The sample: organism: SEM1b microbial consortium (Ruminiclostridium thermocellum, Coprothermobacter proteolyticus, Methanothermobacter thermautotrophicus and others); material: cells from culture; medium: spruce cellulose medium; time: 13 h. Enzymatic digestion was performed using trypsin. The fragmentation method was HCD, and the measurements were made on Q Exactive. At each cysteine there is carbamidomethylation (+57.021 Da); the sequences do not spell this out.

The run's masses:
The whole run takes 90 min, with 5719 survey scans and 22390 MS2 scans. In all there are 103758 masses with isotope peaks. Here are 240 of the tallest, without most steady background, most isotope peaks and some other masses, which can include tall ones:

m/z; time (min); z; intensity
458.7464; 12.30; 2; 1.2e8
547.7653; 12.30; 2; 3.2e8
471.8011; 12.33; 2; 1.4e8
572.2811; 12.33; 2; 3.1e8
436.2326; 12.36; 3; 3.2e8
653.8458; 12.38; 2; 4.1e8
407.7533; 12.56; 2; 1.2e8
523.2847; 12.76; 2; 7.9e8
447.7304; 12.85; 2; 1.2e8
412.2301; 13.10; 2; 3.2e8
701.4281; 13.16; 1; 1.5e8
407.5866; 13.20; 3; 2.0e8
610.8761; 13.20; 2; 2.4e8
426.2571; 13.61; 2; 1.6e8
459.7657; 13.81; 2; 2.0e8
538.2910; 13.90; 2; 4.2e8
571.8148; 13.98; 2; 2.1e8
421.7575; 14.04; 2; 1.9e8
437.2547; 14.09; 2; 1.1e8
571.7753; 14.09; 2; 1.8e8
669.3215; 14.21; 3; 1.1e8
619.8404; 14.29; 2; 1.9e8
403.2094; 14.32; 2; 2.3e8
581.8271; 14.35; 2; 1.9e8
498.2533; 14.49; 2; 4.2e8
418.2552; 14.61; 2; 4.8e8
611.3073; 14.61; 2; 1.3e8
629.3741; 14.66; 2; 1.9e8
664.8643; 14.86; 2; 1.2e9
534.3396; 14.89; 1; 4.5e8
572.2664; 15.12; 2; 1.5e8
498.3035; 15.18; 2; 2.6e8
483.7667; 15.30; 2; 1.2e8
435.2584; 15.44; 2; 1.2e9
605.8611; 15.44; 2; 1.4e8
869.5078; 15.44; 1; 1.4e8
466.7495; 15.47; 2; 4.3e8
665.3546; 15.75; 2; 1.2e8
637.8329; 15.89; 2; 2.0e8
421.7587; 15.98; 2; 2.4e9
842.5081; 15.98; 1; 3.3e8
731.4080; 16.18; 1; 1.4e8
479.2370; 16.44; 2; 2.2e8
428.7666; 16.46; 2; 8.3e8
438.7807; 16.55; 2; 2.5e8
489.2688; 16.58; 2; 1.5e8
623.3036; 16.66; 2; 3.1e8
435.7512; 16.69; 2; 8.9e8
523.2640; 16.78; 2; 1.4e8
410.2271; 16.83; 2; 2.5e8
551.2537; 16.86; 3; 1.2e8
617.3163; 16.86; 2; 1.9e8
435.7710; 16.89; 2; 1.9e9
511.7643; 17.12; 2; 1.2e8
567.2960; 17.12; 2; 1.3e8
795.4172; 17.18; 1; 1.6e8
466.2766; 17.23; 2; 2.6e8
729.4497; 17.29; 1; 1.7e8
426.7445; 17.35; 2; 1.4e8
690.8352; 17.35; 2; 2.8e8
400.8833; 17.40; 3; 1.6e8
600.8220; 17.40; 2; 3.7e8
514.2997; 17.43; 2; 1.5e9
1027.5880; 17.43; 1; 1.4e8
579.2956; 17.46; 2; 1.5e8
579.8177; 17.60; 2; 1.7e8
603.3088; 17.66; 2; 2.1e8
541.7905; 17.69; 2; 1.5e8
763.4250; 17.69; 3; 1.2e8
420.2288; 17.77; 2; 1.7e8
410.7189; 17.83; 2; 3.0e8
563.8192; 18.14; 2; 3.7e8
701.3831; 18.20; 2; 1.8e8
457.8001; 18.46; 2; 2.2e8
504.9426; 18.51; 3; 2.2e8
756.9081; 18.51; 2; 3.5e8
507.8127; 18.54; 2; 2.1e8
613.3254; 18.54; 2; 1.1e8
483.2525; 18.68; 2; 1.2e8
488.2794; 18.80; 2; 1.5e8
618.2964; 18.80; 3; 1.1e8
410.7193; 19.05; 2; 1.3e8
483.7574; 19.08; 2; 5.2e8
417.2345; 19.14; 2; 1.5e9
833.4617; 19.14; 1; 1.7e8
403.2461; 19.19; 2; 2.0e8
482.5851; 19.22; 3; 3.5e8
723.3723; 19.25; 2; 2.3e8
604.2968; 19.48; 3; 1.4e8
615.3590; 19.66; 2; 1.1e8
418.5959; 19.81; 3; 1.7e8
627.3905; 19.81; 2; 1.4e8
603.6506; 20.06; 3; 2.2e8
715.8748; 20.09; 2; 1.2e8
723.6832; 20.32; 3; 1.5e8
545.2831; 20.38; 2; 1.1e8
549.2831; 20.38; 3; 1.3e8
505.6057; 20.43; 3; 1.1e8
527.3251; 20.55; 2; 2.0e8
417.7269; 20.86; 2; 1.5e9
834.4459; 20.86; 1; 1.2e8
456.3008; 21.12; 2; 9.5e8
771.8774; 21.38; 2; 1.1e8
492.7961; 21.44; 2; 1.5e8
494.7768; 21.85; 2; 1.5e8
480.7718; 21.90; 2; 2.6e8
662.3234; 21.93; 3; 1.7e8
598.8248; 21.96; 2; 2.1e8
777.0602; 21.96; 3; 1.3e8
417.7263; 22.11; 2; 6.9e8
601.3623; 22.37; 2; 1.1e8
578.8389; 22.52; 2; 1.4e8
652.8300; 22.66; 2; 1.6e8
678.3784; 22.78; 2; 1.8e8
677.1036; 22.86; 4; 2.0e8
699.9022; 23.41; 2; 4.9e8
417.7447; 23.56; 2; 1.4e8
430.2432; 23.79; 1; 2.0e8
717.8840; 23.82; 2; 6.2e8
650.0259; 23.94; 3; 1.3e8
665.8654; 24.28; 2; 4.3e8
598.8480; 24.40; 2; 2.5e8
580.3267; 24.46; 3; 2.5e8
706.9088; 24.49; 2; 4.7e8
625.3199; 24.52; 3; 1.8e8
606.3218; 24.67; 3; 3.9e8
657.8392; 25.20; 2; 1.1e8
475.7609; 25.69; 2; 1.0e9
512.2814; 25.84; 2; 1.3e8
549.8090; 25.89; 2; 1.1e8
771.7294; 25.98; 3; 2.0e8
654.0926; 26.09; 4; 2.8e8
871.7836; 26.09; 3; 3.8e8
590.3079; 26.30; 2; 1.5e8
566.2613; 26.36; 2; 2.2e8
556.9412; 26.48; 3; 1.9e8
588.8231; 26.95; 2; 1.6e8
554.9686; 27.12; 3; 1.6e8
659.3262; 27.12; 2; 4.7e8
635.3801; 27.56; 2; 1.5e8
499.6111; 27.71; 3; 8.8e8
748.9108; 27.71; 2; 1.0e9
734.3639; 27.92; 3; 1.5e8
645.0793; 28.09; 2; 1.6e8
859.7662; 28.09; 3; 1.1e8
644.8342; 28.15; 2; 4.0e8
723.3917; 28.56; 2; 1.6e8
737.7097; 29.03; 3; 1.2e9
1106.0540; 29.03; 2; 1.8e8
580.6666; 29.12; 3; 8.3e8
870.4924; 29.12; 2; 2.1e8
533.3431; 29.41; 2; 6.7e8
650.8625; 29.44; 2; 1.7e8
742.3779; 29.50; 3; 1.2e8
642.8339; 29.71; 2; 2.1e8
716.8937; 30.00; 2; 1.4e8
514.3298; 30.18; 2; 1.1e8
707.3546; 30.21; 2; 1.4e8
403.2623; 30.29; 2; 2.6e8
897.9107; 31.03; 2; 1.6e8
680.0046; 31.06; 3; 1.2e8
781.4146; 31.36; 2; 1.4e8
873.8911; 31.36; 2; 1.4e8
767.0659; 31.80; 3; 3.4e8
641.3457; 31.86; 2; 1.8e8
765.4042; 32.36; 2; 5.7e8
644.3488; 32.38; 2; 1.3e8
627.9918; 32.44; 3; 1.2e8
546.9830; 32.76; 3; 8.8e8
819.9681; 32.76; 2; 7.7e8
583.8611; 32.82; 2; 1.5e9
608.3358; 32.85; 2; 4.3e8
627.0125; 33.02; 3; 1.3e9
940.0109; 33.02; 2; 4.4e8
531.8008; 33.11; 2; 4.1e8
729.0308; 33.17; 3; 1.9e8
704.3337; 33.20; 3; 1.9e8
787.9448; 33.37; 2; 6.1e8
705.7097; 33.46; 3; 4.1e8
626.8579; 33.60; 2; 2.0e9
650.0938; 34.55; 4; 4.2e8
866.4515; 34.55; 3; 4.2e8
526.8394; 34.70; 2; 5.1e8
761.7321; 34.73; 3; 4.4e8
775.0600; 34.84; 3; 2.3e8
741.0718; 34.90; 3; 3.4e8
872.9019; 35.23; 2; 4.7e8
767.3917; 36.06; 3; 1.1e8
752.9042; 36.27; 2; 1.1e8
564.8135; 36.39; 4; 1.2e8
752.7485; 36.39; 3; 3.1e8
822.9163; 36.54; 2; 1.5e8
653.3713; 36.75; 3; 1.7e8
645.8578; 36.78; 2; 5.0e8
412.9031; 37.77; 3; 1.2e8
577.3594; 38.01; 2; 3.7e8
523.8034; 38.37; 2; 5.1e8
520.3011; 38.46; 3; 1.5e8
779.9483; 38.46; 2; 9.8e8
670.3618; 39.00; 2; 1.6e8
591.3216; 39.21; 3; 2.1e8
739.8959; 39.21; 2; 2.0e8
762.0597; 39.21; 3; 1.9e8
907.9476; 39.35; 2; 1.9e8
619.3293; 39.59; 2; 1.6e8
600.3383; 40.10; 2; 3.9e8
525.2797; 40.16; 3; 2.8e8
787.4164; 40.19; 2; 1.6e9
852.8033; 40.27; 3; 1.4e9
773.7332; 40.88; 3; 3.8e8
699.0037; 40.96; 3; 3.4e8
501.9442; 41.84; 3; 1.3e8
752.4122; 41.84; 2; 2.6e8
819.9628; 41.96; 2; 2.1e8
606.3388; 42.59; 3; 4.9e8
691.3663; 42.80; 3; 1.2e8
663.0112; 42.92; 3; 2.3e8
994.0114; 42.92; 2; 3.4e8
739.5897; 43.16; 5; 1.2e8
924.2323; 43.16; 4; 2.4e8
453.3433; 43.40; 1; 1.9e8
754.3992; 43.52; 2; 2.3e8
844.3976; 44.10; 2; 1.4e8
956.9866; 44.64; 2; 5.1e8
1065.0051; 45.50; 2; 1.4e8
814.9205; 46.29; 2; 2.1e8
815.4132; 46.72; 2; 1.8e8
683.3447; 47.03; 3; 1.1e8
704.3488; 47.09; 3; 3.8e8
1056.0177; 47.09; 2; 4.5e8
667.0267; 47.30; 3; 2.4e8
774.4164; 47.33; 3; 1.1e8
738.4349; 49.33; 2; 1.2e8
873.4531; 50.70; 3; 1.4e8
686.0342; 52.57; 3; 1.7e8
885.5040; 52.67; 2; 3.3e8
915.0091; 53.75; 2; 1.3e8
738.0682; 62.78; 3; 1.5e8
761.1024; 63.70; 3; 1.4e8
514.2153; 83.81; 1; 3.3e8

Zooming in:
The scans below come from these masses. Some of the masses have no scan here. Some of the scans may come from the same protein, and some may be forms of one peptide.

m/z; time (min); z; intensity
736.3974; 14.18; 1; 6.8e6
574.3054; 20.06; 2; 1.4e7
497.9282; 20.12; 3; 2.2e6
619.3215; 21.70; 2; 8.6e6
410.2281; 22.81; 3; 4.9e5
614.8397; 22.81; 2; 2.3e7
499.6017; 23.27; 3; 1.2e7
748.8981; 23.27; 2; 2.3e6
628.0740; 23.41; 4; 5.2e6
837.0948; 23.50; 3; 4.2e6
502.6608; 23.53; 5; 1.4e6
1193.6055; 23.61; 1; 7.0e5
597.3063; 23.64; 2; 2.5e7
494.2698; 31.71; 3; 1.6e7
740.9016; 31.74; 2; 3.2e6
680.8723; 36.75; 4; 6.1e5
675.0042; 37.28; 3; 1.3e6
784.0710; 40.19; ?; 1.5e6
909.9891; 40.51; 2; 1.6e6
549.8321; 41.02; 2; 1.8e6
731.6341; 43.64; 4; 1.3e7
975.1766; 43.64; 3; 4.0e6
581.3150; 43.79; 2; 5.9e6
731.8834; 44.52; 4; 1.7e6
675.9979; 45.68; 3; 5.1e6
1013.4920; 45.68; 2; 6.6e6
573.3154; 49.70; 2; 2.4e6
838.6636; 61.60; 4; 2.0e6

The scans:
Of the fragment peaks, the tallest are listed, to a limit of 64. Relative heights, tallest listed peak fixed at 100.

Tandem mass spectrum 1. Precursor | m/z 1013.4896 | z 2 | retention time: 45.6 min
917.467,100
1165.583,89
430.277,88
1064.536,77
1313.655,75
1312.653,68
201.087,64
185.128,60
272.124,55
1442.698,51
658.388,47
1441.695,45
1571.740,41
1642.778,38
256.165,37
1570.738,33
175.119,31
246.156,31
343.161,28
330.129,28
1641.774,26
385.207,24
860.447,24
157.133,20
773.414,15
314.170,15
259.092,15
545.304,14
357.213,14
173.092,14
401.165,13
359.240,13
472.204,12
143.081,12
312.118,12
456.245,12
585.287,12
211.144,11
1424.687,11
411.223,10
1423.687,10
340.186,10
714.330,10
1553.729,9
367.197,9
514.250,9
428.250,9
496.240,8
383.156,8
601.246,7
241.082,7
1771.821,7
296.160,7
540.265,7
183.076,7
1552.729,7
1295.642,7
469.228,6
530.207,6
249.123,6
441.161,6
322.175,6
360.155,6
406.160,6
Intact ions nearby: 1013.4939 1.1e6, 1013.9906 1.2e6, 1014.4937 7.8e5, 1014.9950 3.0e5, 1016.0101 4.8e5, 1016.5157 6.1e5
Suggested sequence: LAAEAEEFTFGSDLDAIAR
Probability correct: 99%
Next best: none in contention
Protein: Proline dipeptidase (COPRO5265_0773, B5Y8M3, Coprothermobacter proteolyticus)
Peak annotations: 917.47: y9; 1165.58: y11; 430.28: y4; 1064.54: y10; 1313.66: y12 isotope; 1312.65: y12; 201.09: int. AE; 185.13: b2; 272.12: int. AAE; 1442.70: y13 isotope; 658.39: y6; 1441.70: y13; 1571.74: y14 isotope; 1642.78: y15 isotope; 256.17: b3; 1570.74: y14; 175.12: y1; 246.16: y2; 343.16: int. AAEA; 330.13: int. EAE; 1641.77: y15; 385.21: b4; 860.45: y8; 157.13: a2; 773.41: y7; 259.09: int. EE; 545.30: y5; 357.21: a4; 173.09: int. AE-CO; 401.17: int. AEAE; 359.24: y3; 143.08: int. AA; 312.12: int. EAE-H2O; 456.25: b5; 585.29: b6; 1424.69: y13-H2O isotope; 1423.69: y13-H2O; 714.33: b7; 1553.73: y14-H2O isotope; 367.20: b4-H2O; 428.25: a5; 241.08: int. EE-H2O; 183.08: int. AE-H2O; 1552.73: y14-H2O; 249.12: int. FT; 406.16: int. EEF

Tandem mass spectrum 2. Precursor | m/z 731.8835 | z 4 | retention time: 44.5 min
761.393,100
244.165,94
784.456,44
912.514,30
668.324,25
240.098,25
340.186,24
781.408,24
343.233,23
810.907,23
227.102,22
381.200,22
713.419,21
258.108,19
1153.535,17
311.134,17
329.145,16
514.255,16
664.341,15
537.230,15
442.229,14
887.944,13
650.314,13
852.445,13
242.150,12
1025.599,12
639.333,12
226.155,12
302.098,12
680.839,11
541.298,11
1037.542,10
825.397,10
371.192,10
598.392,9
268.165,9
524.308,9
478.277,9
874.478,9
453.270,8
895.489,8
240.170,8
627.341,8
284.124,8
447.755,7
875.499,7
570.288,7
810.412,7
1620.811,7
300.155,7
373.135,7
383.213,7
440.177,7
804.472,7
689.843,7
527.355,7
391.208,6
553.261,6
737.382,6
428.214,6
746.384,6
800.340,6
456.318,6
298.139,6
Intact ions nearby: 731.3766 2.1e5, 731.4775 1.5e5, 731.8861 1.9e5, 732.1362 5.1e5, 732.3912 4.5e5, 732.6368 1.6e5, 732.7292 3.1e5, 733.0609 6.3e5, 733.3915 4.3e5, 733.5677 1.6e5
Suggested sequence: TQHQ(deam)LIDGHVFTIEPGIYLPGEFGVR
Probability correct: 50%
Next best: TQ(deam)HQLIDGHVFTIEPGIYLPGEFGVR [30%]
Too few site-determining ions to place the modification firmly.
Protein: Proline dipeptidase (COPRO5265_0773, B5Y8M3, Coprothermobacter proteolyticus), if the peptide is right
Peak annotations (top candidate): 761.39: y7; 240.10: b4-NH3^2; 340.19: int. IEP; 810.91: b14^2; 381.20: y7^2; 664.34: y6; 887.94: b16^2; 680.84: b12-H2O^2; 1037.54: y9; 268.17: int. PGI; 478.28: y4; 874.48: y8; 284.12: int. EPG; 1620.81: b14; 689.84: b12^2; 737.38: b13-H2O^2; 746.38: b13^2

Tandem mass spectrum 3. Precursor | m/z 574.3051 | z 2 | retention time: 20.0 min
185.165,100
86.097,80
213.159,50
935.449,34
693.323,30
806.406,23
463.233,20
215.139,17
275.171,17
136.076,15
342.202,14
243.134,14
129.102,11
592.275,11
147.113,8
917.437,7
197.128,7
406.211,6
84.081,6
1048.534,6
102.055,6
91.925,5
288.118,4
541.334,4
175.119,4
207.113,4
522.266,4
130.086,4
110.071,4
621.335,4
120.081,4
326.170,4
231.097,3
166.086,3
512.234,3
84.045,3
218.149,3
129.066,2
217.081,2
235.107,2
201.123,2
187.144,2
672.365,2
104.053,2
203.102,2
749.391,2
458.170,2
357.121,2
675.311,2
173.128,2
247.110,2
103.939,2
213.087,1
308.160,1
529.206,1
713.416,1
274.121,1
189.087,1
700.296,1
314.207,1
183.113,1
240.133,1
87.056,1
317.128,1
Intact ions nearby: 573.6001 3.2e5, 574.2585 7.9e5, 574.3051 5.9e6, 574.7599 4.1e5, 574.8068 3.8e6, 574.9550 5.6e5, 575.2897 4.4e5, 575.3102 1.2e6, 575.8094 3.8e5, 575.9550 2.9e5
Suggested sequence: VLEITEGMGAK
Probability correct: 99%
Next best: none in contention
Protein: L-threonine 3-dehydrogenase Tdh (tdh, L7VMY8, Thermoclostridium stercorarium)
Peak annotations: 185.17: a2; 86.10: imm L/I; 213.16: b2; 935.45: y9; 693.32: y7; 806.41: y8; 463.23: y5; 215.14: int. IT; 275.17: y3; 342.20: b3; 243.13: int. LE; 129.10: y1-H2O; 592.28: y6; 147.11: y1; 917.44: y9-H2O; 197.13: int. IT-H2O; 406.21: y4; 84.08: imm K-NH3; 1048.53: y10; 102.06: imm E; 288.12: int. TEG; 130.09: y1-NH3; 231.10: int. TE; 84.05: imm E-H2O; 218.15: y2; 129.07: int. GA; 201.12: y2-NH3; 187.14: int. IT-CO; 104.05: imm M; 203.10: int. TE-CO; 675.31: y7-H2O; 213.09: int. TE-H2O; 314.21: a3; 317.13: int. GMGA

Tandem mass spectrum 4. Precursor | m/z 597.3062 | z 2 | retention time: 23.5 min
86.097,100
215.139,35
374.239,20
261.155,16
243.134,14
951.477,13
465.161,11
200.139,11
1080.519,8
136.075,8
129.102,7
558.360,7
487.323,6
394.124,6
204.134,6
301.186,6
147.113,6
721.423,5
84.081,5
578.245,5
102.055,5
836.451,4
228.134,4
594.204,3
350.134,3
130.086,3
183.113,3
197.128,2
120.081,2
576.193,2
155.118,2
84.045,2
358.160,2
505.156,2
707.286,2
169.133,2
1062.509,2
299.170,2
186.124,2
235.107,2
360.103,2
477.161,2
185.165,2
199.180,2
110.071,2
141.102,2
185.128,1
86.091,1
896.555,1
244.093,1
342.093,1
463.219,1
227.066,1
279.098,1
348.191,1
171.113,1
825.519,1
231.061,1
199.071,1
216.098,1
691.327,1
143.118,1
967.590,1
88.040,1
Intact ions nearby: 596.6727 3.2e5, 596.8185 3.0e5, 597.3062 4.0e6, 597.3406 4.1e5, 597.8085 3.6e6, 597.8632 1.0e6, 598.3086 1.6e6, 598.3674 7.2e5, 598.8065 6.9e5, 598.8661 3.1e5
Suggested sequence: IEDDYAILGGK
Probability correct: 99%
Next best: none in contention
Protein: Proline dipeptidase (COPRO5265_0773, B5Y8M3, Coprothermobacter proteolyticus)
Peak annotations: 86.10: imm L/I; 215.14: a2; 374.24: y4; 261.16: y3; 243.13: b2; 951.48: y9; 465.16: int. DDYA; 1080.52: y10; 136.08: imm Y; 129.10: y1-H2O; 558.36: y6; 487.32: y5; 394.12: int. DDY; 204.13: y2; 147.11: y1; 721.42: y7; 84.08: imm K-NH3; 102.06: imm E; 836.45: y8; 228.13: int. LGG; 350.13: int. DYA; 130.09: y1-NH3; 84.05: imm E-H2O; 358.16: b3; 707.29: b6; 1062.51: y10-H2O; 186.12: y2-H2O; 235.11: int. YA; 360.10: int. EDD; 185.13: int. AI; 342.09: int. EDD-H2O; 463.22: int. DYAI; 279.10: int. DY; 348.19: int. YAI; 171.11: int. LG; 231.06: int. DD; 143.12: int. LG-CO; 88.04: imm D

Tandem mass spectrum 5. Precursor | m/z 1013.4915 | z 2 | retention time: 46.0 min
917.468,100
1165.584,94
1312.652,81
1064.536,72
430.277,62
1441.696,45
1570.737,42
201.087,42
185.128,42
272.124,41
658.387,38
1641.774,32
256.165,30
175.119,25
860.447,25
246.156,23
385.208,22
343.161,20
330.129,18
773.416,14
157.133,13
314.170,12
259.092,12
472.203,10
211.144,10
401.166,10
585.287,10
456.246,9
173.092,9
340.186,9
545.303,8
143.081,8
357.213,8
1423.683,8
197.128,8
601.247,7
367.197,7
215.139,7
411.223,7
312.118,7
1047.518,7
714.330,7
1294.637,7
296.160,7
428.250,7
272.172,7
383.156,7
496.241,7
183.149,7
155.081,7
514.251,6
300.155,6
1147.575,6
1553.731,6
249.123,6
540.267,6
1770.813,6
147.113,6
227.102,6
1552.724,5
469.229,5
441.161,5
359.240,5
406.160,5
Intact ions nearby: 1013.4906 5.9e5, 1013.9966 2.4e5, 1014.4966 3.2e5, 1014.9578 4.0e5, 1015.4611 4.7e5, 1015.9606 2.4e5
The same precursor as scan 1 and at about the same time. Recurring here: scan 1's y8, y9, y10, y11, y12, y13, y14 and y15.
Suggested sequence: LAAEAEEFTFGSDLDAIAR
Probability correct: 99%
Next best: none in contention
Protein: Proline dipeptidase (COPRO5265_0773, B5Y8M3, Coprothermobacter proteolyticus)
Peak annotations: 917.47: y9; 1165.58: y11; 1312.65: y12; 1064.54: y10; 430.28: y4; 1441.70: y13; 1570.74: y14; 201.09: int. AE; 185.13: b2; 272.12: int. AAE; 658.39: y6; 1641.77: y15; 256.17: b3; 175.12: y1; 860.45: y8; 246.16: y2; 385.21: b4; 343.16: int. AAEA; 330.13: int. EAE; 773.42: y7; 157.13: a2; 259.09: int. EE; 401.17: int. AEAE; 585.29: b6; 456.25: b5; 173.09: int. AE-CO; 545.30: y5; 143.08: int. AA; 357.21: a4; 1423.68: y13-H2O; 367.20: b4-H2O; 312.12: int. EAE-H2O; 1047.52: y10-NH3; 714.33: b7; 1294.64: y12-H2O; 428.25: a5; 300.16: int. LDA; 1147.58: y11-H2O; 1553.73: y14-H2O isotope; 249.12: int. FT; 1770.81: y16; 1552.72: y14-H2O; 359.24: y3; 406.16: int. EEF

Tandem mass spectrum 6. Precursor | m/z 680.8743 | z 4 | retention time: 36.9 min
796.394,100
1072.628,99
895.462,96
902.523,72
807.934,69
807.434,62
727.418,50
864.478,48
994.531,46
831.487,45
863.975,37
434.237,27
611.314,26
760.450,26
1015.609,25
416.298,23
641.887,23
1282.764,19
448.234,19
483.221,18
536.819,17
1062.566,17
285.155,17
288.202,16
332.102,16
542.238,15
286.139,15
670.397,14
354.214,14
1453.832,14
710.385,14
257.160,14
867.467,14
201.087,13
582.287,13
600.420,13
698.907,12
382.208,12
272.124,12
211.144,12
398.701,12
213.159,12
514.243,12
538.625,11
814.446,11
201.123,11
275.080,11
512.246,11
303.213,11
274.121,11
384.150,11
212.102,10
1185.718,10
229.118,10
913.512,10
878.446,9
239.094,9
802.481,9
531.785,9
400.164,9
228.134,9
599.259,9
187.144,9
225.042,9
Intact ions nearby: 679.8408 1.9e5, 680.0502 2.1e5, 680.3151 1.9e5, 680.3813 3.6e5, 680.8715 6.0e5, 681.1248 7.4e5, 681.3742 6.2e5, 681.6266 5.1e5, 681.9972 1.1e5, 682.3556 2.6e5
Suggested sequence: GGGIKPGDNVVICGGGPIGIAACAILKR
Probability correct: 99%
Next best: none in contention
Protein: L-threonine 3-dehydrogenase Tdh (tdh, L7VMY8, Thermoclostridium stercorarium)
Peak annotations: 796.39: b9; 1072.63: y10; 895.46: b10; 902.52: y8; 807.93: y16^2 isotope; 807.43: y16^2; 727.42: y15^2; 864.48: y17^2 isotope; 994.53: b11; 831.49: y7; 863.98: y17^2; 760.45: y6; 1015.61: y9; 416.30: y3; 641.89: y12^2; 1282.76: y12; 448.23: b10^2; 483.22: int. PGDNV; 536.82: y10^2; 285.16: b4; 332.10: int. CGGG; 670.40: y13^2; 1453.83: y15; 257.16: a4; 867.47: a10; 582.29: int. PGDNVV; 600.42: y5; 698.91: y14^2; 211.14: int. PI; 398.70: b9^2; 213.16: int. VI; 538.63: y16^3; 275.08: int. CGG; 303.21: y2; 274.12: int. IC; 384.15: int. PGDN; 212.10: int. GGP; 1185.72: y11; 913.51: y18^2; 228.13: int. GGI

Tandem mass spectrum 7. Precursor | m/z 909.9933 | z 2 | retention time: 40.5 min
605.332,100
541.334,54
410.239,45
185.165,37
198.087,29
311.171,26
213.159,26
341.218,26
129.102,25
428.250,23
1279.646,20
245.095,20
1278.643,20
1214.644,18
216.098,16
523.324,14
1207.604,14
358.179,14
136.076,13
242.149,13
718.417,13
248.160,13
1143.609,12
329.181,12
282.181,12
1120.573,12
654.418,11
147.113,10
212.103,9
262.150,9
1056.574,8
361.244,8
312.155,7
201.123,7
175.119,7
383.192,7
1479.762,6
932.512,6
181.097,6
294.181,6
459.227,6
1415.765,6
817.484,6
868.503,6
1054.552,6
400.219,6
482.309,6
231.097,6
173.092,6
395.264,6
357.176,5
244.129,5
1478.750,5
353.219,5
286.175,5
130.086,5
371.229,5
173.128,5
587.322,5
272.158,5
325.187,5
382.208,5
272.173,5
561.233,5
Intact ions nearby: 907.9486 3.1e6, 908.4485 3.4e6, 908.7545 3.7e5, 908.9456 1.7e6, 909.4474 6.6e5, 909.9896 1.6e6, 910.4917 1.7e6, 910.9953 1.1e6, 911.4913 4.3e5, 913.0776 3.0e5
Suggested sequence: VIQSIASGMDVLPM(ox)ITK
Probability correct: 99%
Next best: none in contention
Protein: L-threonine 3-dehydrogenase Tdh (tdh, L7VMY8, Thermoclostridium stercorarium)
Peak annotations: 605.33: y5; 541.33: b5; 410.24: b4-H2O; 185.17: a2; 198.09: int. QS-H2O; 311.17: int. IQS-H2O; 213.16: b2; 341.22: b3; 129.10: y1-H2O; 428.25: b4; 1279.65: y12 isotope; 245.10: int. PM(ox); 1278.64: y12; 1214.64: b12; 216.10: int. QS; 523.32: b5-H2O; 1207.60: y11; 358.18: int. LPM(ox); 242.15: int. IQ; 718.42: y6; 248.16: y2; 1143.61: y11-CH4SO; 329.18: int. IQS; 1120.57: y10; 654.42: y6-CH4SO; 147.11: y1; 1056.57: y10-CH4SO; 361.24: y3; 201.12: int. SI; 1479.76: y14 isotope; 932.51: y8; 459.23: int. MDVL; 817.48: y7; 400.22: int. QSIA; 1478.75: y14; 130.09: y1-NH3; 173.13: int. SI-CO; 587.32: y5-H2O; 272.16: int. SIA

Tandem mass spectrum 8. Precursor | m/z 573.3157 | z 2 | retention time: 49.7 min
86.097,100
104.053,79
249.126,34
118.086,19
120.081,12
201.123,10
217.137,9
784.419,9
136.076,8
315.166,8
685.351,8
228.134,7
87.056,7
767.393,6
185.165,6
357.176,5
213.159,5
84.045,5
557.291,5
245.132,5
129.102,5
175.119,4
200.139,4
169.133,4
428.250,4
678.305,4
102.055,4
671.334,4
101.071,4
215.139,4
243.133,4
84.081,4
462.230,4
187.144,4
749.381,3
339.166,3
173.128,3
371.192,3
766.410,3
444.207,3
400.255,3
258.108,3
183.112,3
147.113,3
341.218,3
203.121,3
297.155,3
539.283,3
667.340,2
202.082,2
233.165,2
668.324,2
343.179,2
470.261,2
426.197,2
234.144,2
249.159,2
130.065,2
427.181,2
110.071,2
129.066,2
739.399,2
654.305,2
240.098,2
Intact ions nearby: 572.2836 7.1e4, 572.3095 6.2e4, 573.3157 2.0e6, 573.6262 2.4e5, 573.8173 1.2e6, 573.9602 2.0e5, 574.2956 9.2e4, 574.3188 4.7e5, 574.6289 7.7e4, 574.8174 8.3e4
Suggested sequence: LSNLEQVIMV
Probability correct: 99%
Next best: none in contention
Protein: Proline dipeptidase (COPRO5265_0773, B5Y8M3, Coprothermobacter proteolyticus)
Peak annotations: 86.10: imm L/I; 104.05: imm M; 249.13: y2; 118.09: y1; 201.12: b2; 217.14: int. IM-CO; 784.42: b7; 315.17: b3; 685.35: b6; 228.13: int. NL; 87.06: imm N; 767.39: b7-NH3; 185.17: int. VI-CO; 357.18: int. NLE; 213.16: int. VI; 84.05: imm E-H2O; 557.29: b5; 245.13: int. IM; 200.14: int. NL-CO; 428.25: b4; 102.06: imm E; 101.07: imm Q; 215.14: int. LE-CO; 243.13: int. LE; 339.17: int. NLE-H2O; 173.13: a2; 371.19: int. LEQ; 766.41: b7-H2O; 444.21: int. SNLE; 400.26: a4; 258.11: int. EQ; 183.11: b2-H2O; 341.22: int. QVI; 297.16: b3-H2O; 539.28: b5-H2O; 667.34: b6-H2O; 202.08: int. SN; 668.32: b6-NH3; 470.26: int. LEQV; 240.10: int. EQ-H2O

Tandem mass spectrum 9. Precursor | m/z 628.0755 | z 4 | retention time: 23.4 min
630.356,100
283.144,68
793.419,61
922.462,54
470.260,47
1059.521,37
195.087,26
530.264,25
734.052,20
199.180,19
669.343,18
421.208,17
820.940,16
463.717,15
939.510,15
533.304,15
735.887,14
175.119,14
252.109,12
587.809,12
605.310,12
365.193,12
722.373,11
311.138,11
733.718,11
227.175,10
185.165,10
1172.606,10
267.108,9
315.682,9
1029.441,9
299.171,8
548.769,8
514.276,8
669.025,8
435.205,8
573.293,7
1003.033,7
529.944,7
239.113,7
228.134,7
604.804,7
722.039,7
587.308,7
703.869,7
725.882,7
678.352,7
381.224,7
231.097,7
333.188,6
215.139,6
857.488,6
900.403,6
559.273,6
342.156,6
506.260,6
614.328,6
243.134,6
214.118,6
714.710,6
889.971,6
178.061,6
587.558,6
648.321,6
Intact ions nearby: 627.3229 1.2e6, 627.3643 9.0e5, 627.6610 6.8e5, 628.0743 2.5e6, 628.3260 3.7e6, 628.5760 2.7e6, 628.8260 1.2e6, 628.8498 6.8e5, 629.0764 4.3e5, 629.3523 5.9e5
Suggested sequence: YFGHGLGHGIGLQIHEYPSLSAR
Probability correct: 99%
Next best: none in contention
Protein: Proline dipeptidase (COPRO5265_0773, B5Y8M3, Coprothermobacter proteolyticus)
Peak annotations: 630.36: y6; 283.14: a2; 793.42: y7; 922.46: y8; 1059.52: y9; 195.09: int. GH; 530.26: y9^2; 734.05: y21^3 isotope; 669.34: b13^2; 820.94: y15^2; 463.72: b9^2; 533.30: y5; 735.89: y13^2; 175.12: y1; 252.11: int. GHG; 587.81: y22^4 2nd isotope; 605.31: b12^2; 365.19: int. GHGL; 311.14: b2; 733.72: y21^3; 1172.61: y10; 267.11: int. HE; 315.68: y6^2; 299.17: int. GLQ; 548.77: b11^2; 669.03: y19^3; 435.21: b8^2; 1003.03: y19^2; 529.94: b15^3; 239.11: int. HE-CO; 228.13: int. GLG; 587.31: y22^4; 725.88: b14^2; 333.19: y3; 342.16: int. FGH; 714.71: y20^3; 587.56: y22^4 isotope

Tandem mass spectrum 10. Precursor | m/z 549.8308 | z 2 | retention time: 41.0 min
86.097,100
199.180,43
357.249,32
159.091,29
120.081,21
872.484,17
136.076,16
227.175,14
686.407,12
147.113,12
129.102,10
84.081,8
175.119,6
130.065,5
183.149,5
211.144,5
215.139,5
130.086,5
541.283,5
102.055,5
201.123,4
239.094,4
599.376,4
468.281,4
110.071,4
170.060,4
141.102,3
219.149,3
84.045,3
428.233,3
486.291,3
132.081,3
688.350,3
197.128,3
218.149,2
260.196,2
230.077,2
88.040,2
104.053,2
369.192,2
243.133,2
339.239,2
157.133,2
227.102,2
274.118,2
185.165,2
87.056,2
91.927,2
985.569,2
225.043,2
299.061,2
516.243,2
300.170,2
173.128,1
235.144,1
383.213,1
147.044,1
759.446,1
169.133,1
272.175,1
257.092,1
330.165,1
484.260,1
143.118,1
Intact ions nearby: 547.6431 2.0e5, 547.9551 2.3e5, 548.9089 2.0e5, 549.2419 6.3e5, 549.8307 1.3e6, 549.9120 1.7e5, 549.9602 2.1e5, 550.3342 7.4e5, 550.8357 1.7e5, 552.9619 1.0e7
Suggested sequence: LLWSLEPLK
Probability correct: 99%
Next best: none in contention
Protein: L-threonine 3-dehydrogenase Tdh (tdh, L7VMY8, Thermoclostridium stercorarium)
Peak annotations: 86.10: imm L/I; 199.18: a2; 357.25: y3; 159.09: imm W; 872.48: y7; 227.18: b2; 686.41: y6; 147.11: y1; 129.10: y1-H2O; 84.08: imm K-NH3; 183.15: int. PL-CO; 211.14: int. PL; 215.14: int. LE-CO; 130.09: y1-NH3; 102.06: imm E; 201.12: int. SL; 599.38: y5; 468.28: y4-H2O; 84.05: imm E-H2O; 428.23: y7-NH3^2; 486.29: y4; 260.20: y2; 243.13: int. LE; 339.24: y3-H2O; 227.10: int. EP; 274.12: int. WS; 985.57: y8; 516.24: int. WSLE; 300.17: int. LW; 173.13: int. SL-CO; 272.18: int. LW-CO; 330.17: int. SLE

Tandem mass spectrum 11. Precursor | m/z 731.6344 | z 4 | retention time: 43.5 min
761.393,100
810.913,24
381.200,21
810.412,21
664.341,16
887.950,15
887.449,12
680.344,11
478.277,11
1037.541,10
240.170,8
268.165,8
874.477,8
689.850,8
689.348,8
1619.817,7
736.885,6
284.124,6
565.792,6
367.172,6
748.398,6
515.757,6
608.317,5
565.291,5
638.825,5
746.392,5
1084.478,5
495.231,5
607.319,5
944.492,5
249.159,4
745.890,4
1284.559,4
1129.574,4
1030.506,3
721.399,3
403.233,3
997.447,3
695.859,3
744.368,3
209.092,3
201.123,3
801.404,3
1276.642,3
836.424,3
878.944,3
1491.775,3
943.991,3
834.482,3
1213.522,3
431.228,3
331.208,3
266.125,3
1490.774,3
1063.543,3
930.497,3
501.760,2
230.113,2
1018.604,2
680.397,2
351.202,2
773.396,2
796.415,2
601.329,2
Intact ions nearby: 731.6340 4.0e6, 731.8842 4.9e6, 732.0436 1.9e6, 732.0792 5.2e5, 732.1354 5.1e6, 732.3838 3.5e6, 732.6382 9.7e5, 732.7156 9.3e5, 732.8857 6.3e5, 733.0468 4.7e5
Suggested sequence: TQHQLIDGHVFTIEPGIYLPGEFGVR
Probability correct: 99%
Next best: none in contention
Protein: Proline dipeptidase (COPRO5265_0773, B5Y8M3, Coprothermobacter proteolyticus)
Peak annotations: 761.39: y7; 810.91: b14^2 isotope; 381.20: y7^2; 810.41: b14^2; 664.34: y6; 887.95: b16^2 isotope; 887.45: b16^2; 680.34: b12-H2O^2; 478.28: y4; 1037.54: y9; 268.17: int. PGI; 874.48: y8; 689.85: b12^2 isotope; 689.35: b12^2; 1619.82: b14; 736.89: b13-H2O^2; 284.12: int. EPG; 565.79: b10^2 isotope; 367.17: b3; 515.76: b9^2; 608.32: b5; 565.29: b10^2; 638.83: b11^2; 746.39: b13^2 isotope; 495.23: b4; 607.32: y5; 944.49: b17^2 isotope; 745.89: b13^2; 1129.57: b10; 1030.51: b9; 721.40: b6; 744.37: y7-NH3; 801.40: b14-H2O^2; 1276.64: b11; 836.42: b7; 878.94: b16-NH3^2; 1491.78: b13 isotope; 943.99: b17^2; 431.23: int. PGIY; 331.21: y3; 266.13: int. QH; 1490.77: b13; 230.11: b2
Probable second peptide in the scan: ISVTPISLVAESSDEENYIK (3+), giving 201.12: b2; 997.45: y8; 1084.48: y9; 1213.52: y10; 1284.56: y11

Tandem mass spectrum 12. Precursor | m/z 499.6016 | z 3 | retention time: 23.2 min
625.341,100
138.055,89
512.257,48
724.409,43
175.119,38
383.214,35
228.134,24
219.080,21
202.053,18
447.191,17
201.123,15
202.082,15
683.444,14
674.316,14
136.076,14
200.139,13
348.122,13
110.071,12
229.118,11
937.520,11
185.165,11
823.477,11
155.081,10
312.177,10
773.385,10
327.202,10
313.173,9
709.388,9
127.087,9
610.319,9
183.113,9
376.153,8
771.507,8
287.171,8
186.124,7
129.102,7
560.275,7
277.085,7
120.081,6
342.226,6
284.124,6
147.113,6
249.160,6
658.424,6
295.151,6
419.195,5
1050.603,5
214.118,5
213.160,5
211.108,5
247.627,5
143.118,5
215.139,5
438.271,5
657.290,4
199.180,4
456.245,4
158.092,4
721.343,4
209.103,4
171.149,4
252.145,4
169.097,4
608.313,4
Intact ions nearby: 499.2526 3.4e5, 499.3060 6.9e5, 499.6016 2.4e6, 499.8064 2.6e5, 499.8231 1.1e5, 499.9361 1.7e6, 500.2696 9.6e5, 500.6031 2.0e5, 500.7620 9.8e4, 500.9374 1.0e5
Suggested sequence: AM(ox)EVLNVVLEAHR
Probability correct: 99%
Next best: none in contention
Protein: Proline dipeptidase (COPRO5265_0773, B5Y8M3, Coprothermobacter proteolyticus)
Peak annotations: 625.34: y5; 512.26: y4; 724.41: y6; 175.12: y1; 383.21: y3; 228.13: int. LN; 219.08: b2; 447.19: b4; 201.12: int. EV-CO; 674.32: b6; 200.14: int. LN-CO; 348.12: b3; 110.07: imm H; 229.12: int. EV; 937.52: y8; 185.17: int. VL-CO; 823.48: y7; 155.08: b2-CH4SO; 312.18: y2; 773.39: b7; 327.20: int. VLN; 313.17: y5^2; 709.39: b7-CH4SO; 610.32: b6-CH4SO; 376.15: int. M(ox)EV; 186.12: int. NV-CO; 560.28: b5; 277.09: int. M(ox)E; 284.12: b3-CH4SO; 295.15: y2-NH3; 419.20: a4; 1050.60: y9; 214.12: int. NV; 213.16: int. VL; 211.11: int. EV-H2O; 247.63: y4-H2O^2; 657.29: b6-NH3; 456.25: int. EVLN; 158.09: y1-NH3; 209.10: int. AH; 608.31: y5-NH3

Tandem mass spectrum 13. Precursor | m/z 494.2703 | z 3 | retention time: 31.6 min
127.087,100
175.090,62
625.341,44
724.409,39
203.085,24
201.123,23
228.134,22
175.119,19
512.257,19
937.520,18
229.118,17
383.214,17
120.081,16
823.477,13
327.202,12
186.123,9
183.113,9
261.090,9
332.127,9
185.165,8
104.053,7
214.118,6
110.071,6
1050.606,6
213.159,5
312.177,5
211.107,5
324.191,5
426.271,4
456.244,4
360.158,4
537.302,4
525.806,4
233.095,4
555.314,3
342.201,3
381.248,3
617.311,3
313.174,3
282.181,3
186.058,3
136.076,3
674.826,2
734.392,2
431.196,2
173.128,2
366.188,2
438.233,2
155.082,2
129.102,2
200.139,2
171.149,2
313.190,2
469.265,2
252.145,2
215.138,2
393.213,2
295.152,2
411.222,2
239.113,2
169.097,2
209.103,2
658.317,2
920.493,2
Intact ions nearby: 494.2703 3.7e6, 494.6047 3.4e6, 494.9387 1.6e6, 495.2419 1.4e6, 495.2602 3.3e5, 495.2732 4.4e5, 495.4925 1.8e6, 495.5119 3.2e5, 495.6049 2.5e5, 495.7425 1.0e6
Compared with scan 12, the neutral mass is about 15.99 Da lighter. Shared peaks include that scan's y3, y4, y5, y5^2, y6, y7, y8 and y9. Shifted by that mass: that scan's b2 to 203.09, b3 to 332.13, b4 to 431.20, b6 to 658.32.
Suggested sequence: AMEVLNVVLEAHR
Probability correct: 99%
Next best: none in contention
Protein: Proline dipeptidase (COPRO5265_0773, B5Y8M3, Coprothermobacter proteolyticus)
Peak annotations: 175.09: a2; 625.34: y5; 724.41: y6; 203.09: b2; 201.12: int. EV-CO; 228.13: int. LN; 175.12: y1; 512.26: y4; 937.52: y8; 229.12: int. EV; 383.21: y3; 823.48: y7; 327.20: int. VLN; 186.12: int. NV-CO; 261.09: int. ME; 332.13: b3; 185.17: int. VL-CO; 104.05: imm M; 214.12: int. NV; 110.07: imm H; 1050.61: y9; 213.16: int. VL; 312.18: y2; 211.11: int. EV-H2O; 324.19: int. EVL-H2O; 426.27: int. VLNV; 456.24: int. EVLN; 360.16: int. MEV; 525.81: y9^2; 233.10: int. ME-CO; 342.20: int. EVL; 313.17: y5^2; 431.20: b4; 366.19: y3-NH3; 200.14: int. LN-CO; 469.27: y8^2; 295.15: y2-NH3; 209.10: int. AH; 658.32: b6; 920.49: y8-NH3

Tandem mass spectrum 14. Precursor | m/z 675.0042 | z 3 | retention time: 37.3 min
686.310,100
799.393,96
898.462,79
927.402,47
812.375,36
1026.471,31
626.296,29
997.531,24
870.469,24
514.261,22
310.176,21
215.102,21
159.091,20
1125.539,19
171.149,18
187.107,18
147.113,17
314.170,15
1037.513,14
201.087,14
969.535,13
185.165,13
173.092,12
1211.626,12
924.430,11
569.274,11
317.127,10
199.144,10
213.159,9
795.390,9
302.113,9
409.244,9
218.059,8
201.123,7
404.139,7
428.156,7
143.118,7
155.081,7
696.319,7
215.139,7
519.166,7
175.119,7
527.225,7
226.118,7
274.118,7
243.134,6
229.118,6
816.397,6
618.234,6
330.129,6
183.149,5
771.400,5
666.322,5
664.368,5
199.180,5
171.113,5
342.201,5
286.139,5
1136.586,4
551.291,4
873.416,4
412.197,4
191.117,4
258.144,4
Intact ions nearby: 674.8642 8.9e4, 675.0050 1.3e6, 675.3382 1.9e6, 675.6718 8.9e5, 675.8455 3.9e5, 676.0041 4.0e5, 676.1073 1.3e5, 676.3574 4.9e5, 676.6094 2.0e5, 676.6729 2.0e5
Suggested sequence: RIEDGDLVVVDWGCVYK
Probability correct: 99%
Next best: none in contention
Protein: Proline dipeptidase (COPRO5265_0773, B5Y8M3, Coprothermobacter proteolyticus)
Peak annotations: 686.31: b6; 799.39: b7; 898.46: b8; 927.40: y7; 812.38: y6; 1026.47: y8; 626.30: y5; 997.53: b9; 870.47: a8; 514.26: b4; 310.18: y2; 215.10: int. VD; 159.09: imm W; 1125.54: y9; 171.15: int. VV-CO; 187.11: int. VD-CO; 147.11: y1; 314.17: int. VVD; 969.54: a9; 185.17: int. LV-CO; 1211.63: b11; 569.27: y4; 317.13: int. GCV; 199.14: int. VV; 213.16: int. LV; 302.11: int. DW; 409.24: y3; 218.06: int. GC; 201.12: int. DL-CO; 404.14: int. WGC; 215.14: int. IE-CO; 519.17: int. DWGC; 274.12: int. DW-CO; 243.13: int. IE; 229.12: int. DL; 771.40: a7; 286.14: int. GDL; 191.12: b3-H2O^2

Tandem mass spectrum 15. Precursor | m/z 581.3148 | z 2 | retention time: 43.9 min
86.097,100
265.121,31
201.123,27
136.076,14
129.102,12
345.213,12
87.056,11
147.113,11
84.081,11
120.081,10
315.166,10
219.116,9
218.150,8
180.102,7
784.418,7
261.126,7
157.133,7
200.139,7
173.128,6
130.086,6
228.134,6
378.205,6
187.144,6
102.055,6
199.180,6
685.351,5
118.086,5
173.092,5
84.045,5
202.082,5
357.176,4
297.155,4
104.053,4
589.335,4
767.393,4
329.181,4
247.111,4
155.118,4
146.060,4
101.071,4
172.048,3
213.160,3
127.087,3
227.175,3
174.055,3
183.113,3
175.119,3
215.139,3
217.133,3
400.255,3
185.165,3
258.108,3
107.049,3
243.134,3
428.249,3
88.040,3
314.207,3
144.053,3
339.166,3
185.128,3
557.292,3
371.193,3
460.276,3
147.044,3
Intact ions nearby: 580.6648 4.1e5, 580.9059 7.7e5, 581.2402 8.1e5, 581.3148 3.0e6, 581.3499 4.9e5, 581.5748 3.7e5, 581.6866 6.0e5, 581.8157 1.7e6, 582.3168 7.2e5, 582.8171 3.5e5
Relative to scan 8, the neutral mass is about 16.00 Da heavier. Shared peaks include scan 8's b2, b3, b4, b5, b6, b7 and y1. Moved by the same mass: that scan's y2 to 265.12.
Suggested sequence: LSNLEQVIM(ox)V
Probability correct: 99%
Next best: none in contention
Protein: Proline dipeptidase (COPRO5265_0773, B5Y8M3, Coprothermobacter proteolyticus)
Peak annotations: 86.10: imm L/I; 265.12: y2; 201.12: b2; 87.06: imm N; 315.17: b3; 784.42: b7; 261.13: int. IM(ox); 200.14: int. NL-CO; 173.13: a2; 228.13: int. NL; 378.21: y3; 102.06: imm E; 685.35: b6; 118.09: y1; 84.05: imm E-H2O; 202.08: int. SN; 357.18: int. NLE; 297.16: b3-H2O; 104.05: imm M; 767.39: b7-NH3; 247.11: y2-H2O; 101.07: imm Q; 213.16: int. VI; 183.11: b2-H2O; 215.14: int. LE-CO; 400.26: a4; 185.17: int. VI-CO; 258.11: int. EQ; 243.13: int. LE; 428.25: b4; 314.21: y3-CH4SO; 339.17: int. NLE-H2O; 557.29: b5; 371.19: int. LEQ

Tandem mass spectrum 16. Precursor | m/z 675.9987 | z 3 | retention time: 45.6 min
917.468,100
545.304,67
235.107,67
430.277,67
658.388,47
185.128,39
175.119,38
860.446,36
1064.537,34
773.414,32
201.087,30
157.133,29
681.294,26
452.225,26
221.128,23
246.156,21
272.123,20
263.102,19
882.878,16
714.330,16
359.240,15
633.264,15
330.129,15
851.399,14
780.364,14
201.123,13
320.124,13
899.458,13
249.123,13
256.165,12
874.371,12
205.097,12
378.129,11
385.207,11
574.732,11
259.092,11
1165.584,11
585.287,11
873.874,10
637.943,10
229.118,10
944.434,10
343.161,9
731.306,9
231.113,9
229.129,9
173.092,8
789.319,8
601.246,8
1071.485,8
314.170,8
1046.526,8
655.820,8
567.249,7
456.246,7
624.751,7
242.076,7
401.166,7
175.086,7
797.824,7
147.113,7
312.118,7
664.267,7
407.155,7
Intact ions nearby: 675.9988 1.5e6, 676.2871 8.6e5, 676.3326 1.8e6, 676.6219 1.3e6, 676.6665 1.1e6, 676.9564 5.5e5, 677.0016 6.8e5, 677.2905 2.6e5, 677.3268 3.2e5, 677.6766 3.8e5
Same neutral mass as scan 5, at another charge and at about the same time. Recurring here: that scan's y4, y5, y6, y7, y8, y9, y10 and y11.
Suggested sequence: LAAEAEEFTFGSDLDAIAR
Probability correct: 99%
Next best: none in contention
Protein: Proline dipeptidase (COPRO5265_0773, B5Y8M3, Coprothermobacter proteolyticus)
Peak annotations: 917.47: y9; 545.30: y5; 430.28: y4; 658.39: y6; 185.13: b2; 175.12: y1; 860.45: y8; 1064.54: y10; 773.41: y7; 201.09: int. AE; 157.13: a2; 221.13: int. FT-CO; 246.16: y2; 272.12: int. AAE; 714.33: b7; 359.24: y3; 330.13: int. EAE; 201.12: int. DL-CO; 899.46: y9-H2O; 249.12: int. FT; 256.17: b3; 205.10: int. FG; 385.21: b4; 259.09: int. EE; 1165.58: y11; 585.29: b6; 229.12: int. DL; 944.43: b9-H2O; 343.16: int. AAEA; 231.11: int. FT-H2O; 229.13: y2-NH3; 173.09: int. AE-CO; 1046.53: y10-H2O; 456.25: b5; 401.17: int. AEAE; 312.12: int. EAE-H2O; 407.16: int. FGSD

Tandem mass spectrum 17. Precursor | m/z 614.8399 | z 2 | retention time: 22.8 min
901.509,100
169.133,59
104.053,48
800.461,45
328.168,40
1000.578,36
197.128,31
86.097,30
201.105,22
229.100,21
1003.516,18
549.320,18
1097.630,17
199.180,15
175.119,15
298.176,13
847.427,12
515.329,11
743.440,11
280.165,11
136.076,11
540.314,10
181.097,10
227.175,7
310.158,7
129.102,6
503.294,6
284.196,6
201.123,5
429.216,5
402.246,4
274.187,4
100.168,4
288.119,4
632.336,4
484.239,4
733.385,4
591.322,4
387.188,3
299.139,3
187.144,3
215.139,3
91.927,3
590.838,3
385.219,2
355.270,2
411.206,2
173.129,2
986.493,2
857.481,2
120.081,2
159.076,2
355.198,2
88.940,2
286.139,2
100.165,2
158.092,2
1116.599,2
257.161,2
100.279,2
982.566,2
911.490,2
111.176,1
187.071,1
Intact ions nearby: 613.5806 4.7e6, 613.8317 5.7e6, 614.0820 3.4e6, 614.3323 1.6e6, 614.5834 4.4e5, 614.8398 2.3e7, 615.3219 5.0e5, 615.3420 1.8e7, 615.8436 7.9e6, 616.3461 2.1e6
Suggested sequence: MPVTGEVLQVR
Probability correct: 99%
Next best: none in contention
Protein: L-threonine 3-dehydrogenase Tdh (tdh, L7VMY8, Thermoclostridium stercorarium)
Peak annotations: 901.51: y8; 169.13: int. PV-CO; 104.05: imm M; 800.46: y7; 328.17: b3; 1000.58: y9; 197.13: int. PV; 86.10: imm L/I; 201.11: a2; 229.10: b2; 549.32: y10^2; 1097.63: y10; 175.12: y1; 298.18: int. PVT; 515.33: y4; 743.44: y6; 280.17: int. PVT-H2O; 540.31: y10-H2O^2; 310.16: b3-H2O; 201.12: int. VT; 429.22: b4; 402.25: y3; 274.19: y2; 288.12: int. TGE; 484.24: int. PVTGE; 387.19: int. VTGE; 385.22: y3-NH3; 411.21: b4-H2O; 173.13: int. VT-CO; 159.08: int. TG; 355.20: int. PVTG; 286.14: int. GEV; 158.09: y1-NH3; 257.16: y2-NH3; 982.57: y9-H2O; 187.07: int. GE

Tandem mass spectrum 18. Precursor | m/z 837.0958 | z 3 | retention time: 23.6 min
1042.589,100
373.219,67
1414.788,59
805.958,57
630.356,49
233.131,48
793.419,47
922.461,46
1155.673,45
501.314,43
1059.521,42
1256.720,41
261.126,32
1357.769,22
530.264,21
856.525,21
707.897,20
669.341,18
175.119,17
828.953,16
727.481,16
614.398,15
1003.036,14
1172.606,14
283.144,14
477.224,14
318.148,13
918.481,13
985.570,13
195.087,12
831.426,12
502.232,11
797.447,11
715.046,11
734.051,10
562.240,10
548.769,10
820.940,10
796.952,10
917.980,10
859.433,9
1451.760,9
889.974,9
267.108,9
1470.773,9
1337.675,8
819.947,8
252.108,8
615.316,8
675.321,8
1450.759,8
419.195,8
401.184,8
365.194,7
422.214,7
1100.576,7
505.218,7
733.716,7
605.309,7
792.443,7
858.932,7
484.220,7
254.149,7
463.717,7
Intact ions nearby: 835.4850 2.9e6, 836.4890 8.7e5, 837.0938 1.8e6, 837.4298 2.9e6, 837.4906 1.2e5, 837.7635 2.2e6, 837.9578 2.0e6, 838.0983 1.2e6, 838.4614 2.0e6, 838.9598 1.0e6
Same neutral mass as scan 9, at another charge and at about the same time. Shared peaks include scan 9's y7, y8, y9, y9^2, y10, y15^2, y19^2 and y21^3.
Suggested sequence: YFGHGLGHGIGLQIHEYPSLSAR
Probability correct: 99%
Next best: none in contention
Protein: Proline dipeptidase (COPRO5265_0773, B5Y8M3, Coprothermobacter proteolyticus)
Peak annotations: 630.36: y6; 793.42: y7; 922.46: y8; 1059.52: y9; 530.26: y9^2; 669.34: b13^2; 175.12: y1; 1003.04: y19^2; 1172.61: y10; 283.14: a2; 477.22: a4; 918.48: y17^2 isotope; 831.43: prec-NH3^3; 734.05: y21^3 isotope; 562.24: b5; 548.77: b11^2; 820.94: y15^2; 917.98: y17^2; 859.43: b16^2 isotope; 1451.76: b14 isotope; 1470.77: y13; 1337.68: b13; 252.11: int. GHG; 675.32: b6; 1450.76: b14; 365.19: int. GHGL; 505.22: b4; 733.72: y21^3; 605.31: b12^2; 858.93: b16^2; 463.72: b9^2
Probable second peptide in the scan: M(ox)LGTTLGEELIKPTR (2+), giving 261.13: b2; 318.15: b3; 373.22: y3; 419.20: b4; 501.31: y4; 614.40: y5; 727.48: y6; 856.53: y7; 985.57: y8; 1042.59: y9; 1155.67: y10; 1256.72: y11; 1357.77: y12; 1414.79: y13

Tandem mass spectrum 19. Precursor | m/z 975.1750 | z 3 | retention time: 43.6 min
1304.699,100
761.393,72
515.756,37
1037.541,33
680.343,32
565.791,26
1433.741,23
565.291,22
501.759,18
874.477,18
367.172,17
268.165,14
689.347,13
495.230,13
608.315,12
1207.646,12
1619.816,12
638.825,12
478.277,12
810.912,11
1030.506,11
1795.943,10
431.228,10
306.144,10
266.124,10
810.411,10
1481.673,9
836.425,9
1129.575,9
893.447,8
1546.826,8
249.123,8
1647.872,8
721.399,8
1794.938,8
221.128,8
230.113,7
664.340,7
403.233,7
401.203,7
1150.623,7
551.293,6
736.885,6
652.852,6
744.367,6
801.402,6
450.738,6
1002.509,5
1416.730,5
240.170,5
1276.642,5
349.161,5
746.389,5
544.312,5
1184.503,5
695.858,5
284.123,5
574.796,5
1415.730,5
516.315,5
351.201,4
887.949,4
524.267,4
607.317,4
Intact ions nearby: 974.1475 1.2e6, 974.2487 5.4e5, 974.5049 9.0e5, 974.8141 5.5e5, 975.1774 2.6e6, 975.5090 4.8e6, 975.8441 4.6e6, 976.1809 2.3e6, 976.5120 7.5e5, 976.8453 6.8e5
Same neutral mass as scan 11, in a different charge state and at about the same time. Shared peaks include that scan's b14, b14^2, y4, y5, y6, y7, y8 and y9.
Suggested sequence: TQHQLIDGHVFTIEPGIYLPGEFGVR
Probability correct: 99%
Next best: none in contention
Protein: Proline dipeptidase (COPRO5265_0773, B5Y8M3, Coprothermobacter proteolyticus)
Peak annotations: 1304.70: y12; 761.39: y7; 515.76: b9^2; 1037.54: y9; 680.34: b12-H2O^2; 565.79: b10^2 isotope; 1433.74: y13; 565.29: b10^2; 874.48: y8; 367.17: b3; 268.17: int. PGI; 689.35: b12^2; 495.23: b4; 608.32: b5; 1207.65: y11; 1619.82: b14; 638.83: b11^2; 478.28: y4; 810.91: b14^2 isotope; 1030.51: b9; 1795.94: y16 isotope; 431.23: int. PGIY; 266.12: int. QH; 810.41: b14^2; 836.43: b7; 1129.58: b10; 893.45: b8; 1546.83: y14; 249.12: int. FT; 1647.87: y15; 721.40: b6; 1794.94: y16; 221.13: int. FT-CO; 230.11: b2; 664.34: y6; 1150.62: y10; 736.89: b13-H2O^2; 652.85: y12^2; 744.37: y7-NH3; 801.40: b14-H2O^2; 1002.51: a9; 1416.73: y13-H2O isotope; 1276.64: b11; 349.16: b3-H2O; 544.31: int. PGIYL; 284.12: int. EPG; 1415.73: y13-H2O; 607.32: y5

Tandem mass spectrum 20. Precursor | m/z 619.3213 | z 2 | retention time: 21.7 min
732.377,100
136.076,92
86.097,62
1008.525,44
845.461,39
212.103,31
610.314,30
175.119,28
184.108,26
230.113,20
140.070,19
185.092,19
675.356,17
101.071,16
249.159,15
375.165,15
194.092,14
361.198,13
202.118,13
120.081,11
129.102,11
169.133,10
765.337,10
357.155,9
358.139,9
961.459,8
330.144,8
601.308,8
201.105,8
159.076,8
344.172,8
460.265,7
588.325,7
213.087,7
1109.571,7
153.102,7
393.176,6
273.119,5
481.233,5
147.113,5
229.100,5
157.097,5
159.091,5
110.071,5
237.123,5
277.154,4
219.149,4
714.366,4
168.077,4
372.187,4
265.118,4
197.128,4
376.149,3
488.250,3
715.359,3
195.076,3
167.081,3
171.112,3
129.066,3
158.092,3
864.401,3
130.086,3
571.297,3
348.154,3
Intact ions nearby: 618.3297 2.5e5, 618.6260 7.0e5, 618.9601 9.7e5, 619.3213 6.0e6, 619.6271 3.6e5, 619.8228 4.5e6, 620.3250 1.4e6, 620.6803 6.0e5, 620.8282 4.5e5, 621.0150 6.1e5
Suggested sequence: QTYLGSQVWR
Probability correct: 99%
Next best: none in contention
Protein: L-threonine 3-dehydrogenase Tdh (tdh, L7VMY8, Thermoclostridium stercorarium)
Peak annotations: 732.38: y6; 136.08: imm Y; 86.10: imm L/I; 1008.53: y8; 845.46: y7; 212.10: b2-H2O; 610.31: prec-H2O^2; 175.12: y1; 230.11: b2; 675.36: y5; 101.07: a1; 249.16: int. YL-CO; 375.17: b3-H2O; 361.20: y2; 202.12: a2; 344.17: y2-NH3; 460.27: y3; 588.33: y4; 213.09: b2-NH3; 1109.57: y9; 393.18: b3; 273.12: int. GSQ; 159.09: imm W; 237.12: int. TY-CO; 277.15: int. YL; 714.37: y6-H2O; 372.19: int. GSQV; 265.12: int. TY; 376.15: b3-NH3; 488.25: b4-H2O; 171.11: int. LG; 158.09: y1-NH3; 571.30: y4-NH3

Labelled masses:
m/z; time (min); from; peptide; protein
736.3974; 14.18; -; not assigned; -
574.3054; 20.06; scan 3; VLEITEGMGAK; tdh
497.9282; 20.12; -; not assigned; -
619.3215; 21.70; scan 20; QTYLGSQVWR; tdh
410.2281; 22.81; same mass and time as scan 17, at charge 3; MPVTGEVLQVR; tdh
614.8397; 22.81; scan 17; MPVTGEVLQVR; tdh
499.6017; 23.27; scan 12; AM(ox)EVLNVVLEAHR; Proline dipeptidase (B5Y8M3)
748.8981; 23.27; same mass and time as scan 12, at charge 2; AM(ox)EVLNVVLEAHR; Proline dipeptidase (B5Y8M3)
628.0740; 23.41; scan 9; YFGHGLGHGIGLQIHEYPSLSAR; Proline dipeptidase (B5Y8M3)
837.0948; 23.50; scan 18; YFGHGLGHGIGLQIHEYPSLSAR; Proline dipeptidase (B5Y8M3)
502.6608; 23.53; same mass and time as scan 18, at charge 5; YFGHGLGHGIGLQIHEYPSLSAR; Proline dipeptidase (B5Y8M3)
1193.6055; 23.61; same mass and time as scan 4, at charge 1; IEDDYAILGGK; Proline dipeptidase (B5Y8M3)
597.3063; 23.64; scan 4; IEDDYAILGGK; Proline dipeptidase (B5Y8M3)
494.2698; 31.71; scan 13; AMEVLNVVLEAHR; Proline dipeptidase (B5Y8M3)
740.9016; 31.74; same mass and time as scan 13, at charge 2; AMEVLNVVLEAHR; Proline dipeptidase (B5Y8M3)
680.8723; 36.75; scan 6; GGGIKPGDNVVICGGGPIGIAACAILKR; tdh
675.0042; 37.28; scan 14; RIEDGDLVVVDWGCVYK; Proline dipeptidase (B5Y8M3)
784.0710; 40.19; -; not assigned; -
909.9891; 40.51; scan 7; VIQSIASGMDVLPM(ox)ITK; tdh
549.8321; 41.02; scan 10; LLWSLEPLK; tdh
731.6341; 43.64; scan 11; TQHQLIDGHVFTIEPGIYLPGEFGVR; Proline dipeptidase (B5Y8M3)
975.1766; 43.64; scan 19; TQHQLIDGHVFTIEPGIYLPGEFGVR; Proline dipeptidase (B5Y8M3)
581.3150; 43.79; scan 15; LSNLEQVIM(ox)V; Proline dipeptidase (B5Y8M3)
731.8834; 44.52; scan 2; TQHQ(deam)LIDGHVFTIEPGIYLPGEFGVR (uncertain); Proline dipeptidase (B5Y8M3), if the peptide is right
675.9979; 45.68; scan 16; LAAEAEEFTFGSDLDAIAR; Proline dipeptidase (B5Y8M3)
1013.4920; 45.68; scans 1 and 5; LAAEAEEFTFGSDLDAIAR; Proline dipeptidase (B5Y8M3)
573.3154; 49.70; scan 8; LSNLEQVIMV; Proline dipeptidase (B5Y8M3)
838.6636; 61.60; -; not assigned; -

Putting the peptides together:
- Scans 1, 4, 5, 8, 9, 11, 12, 13, 14, 15, 16, 18 and 19: 7 peptides of Proline dipeptidase (COPRO5265_0773, B5Y8M3, Coprothermobacter proteolyticus). These scans cover residues 196-212, 231-262, 273-332 and 336-345 of its 345 residues. Scan 2 may belong here too.
- Scans 3, 6, 7, 10, 17 and 20: 6 peptides of L-threonine 3-dehydrogenase Tdh (tdh, L7VMY8, Thermoclostridium stercorarium). These scans cover residues 31-40, 172-180, 210-237, 276-286, 326-336 and 355-371 of its 399 residues.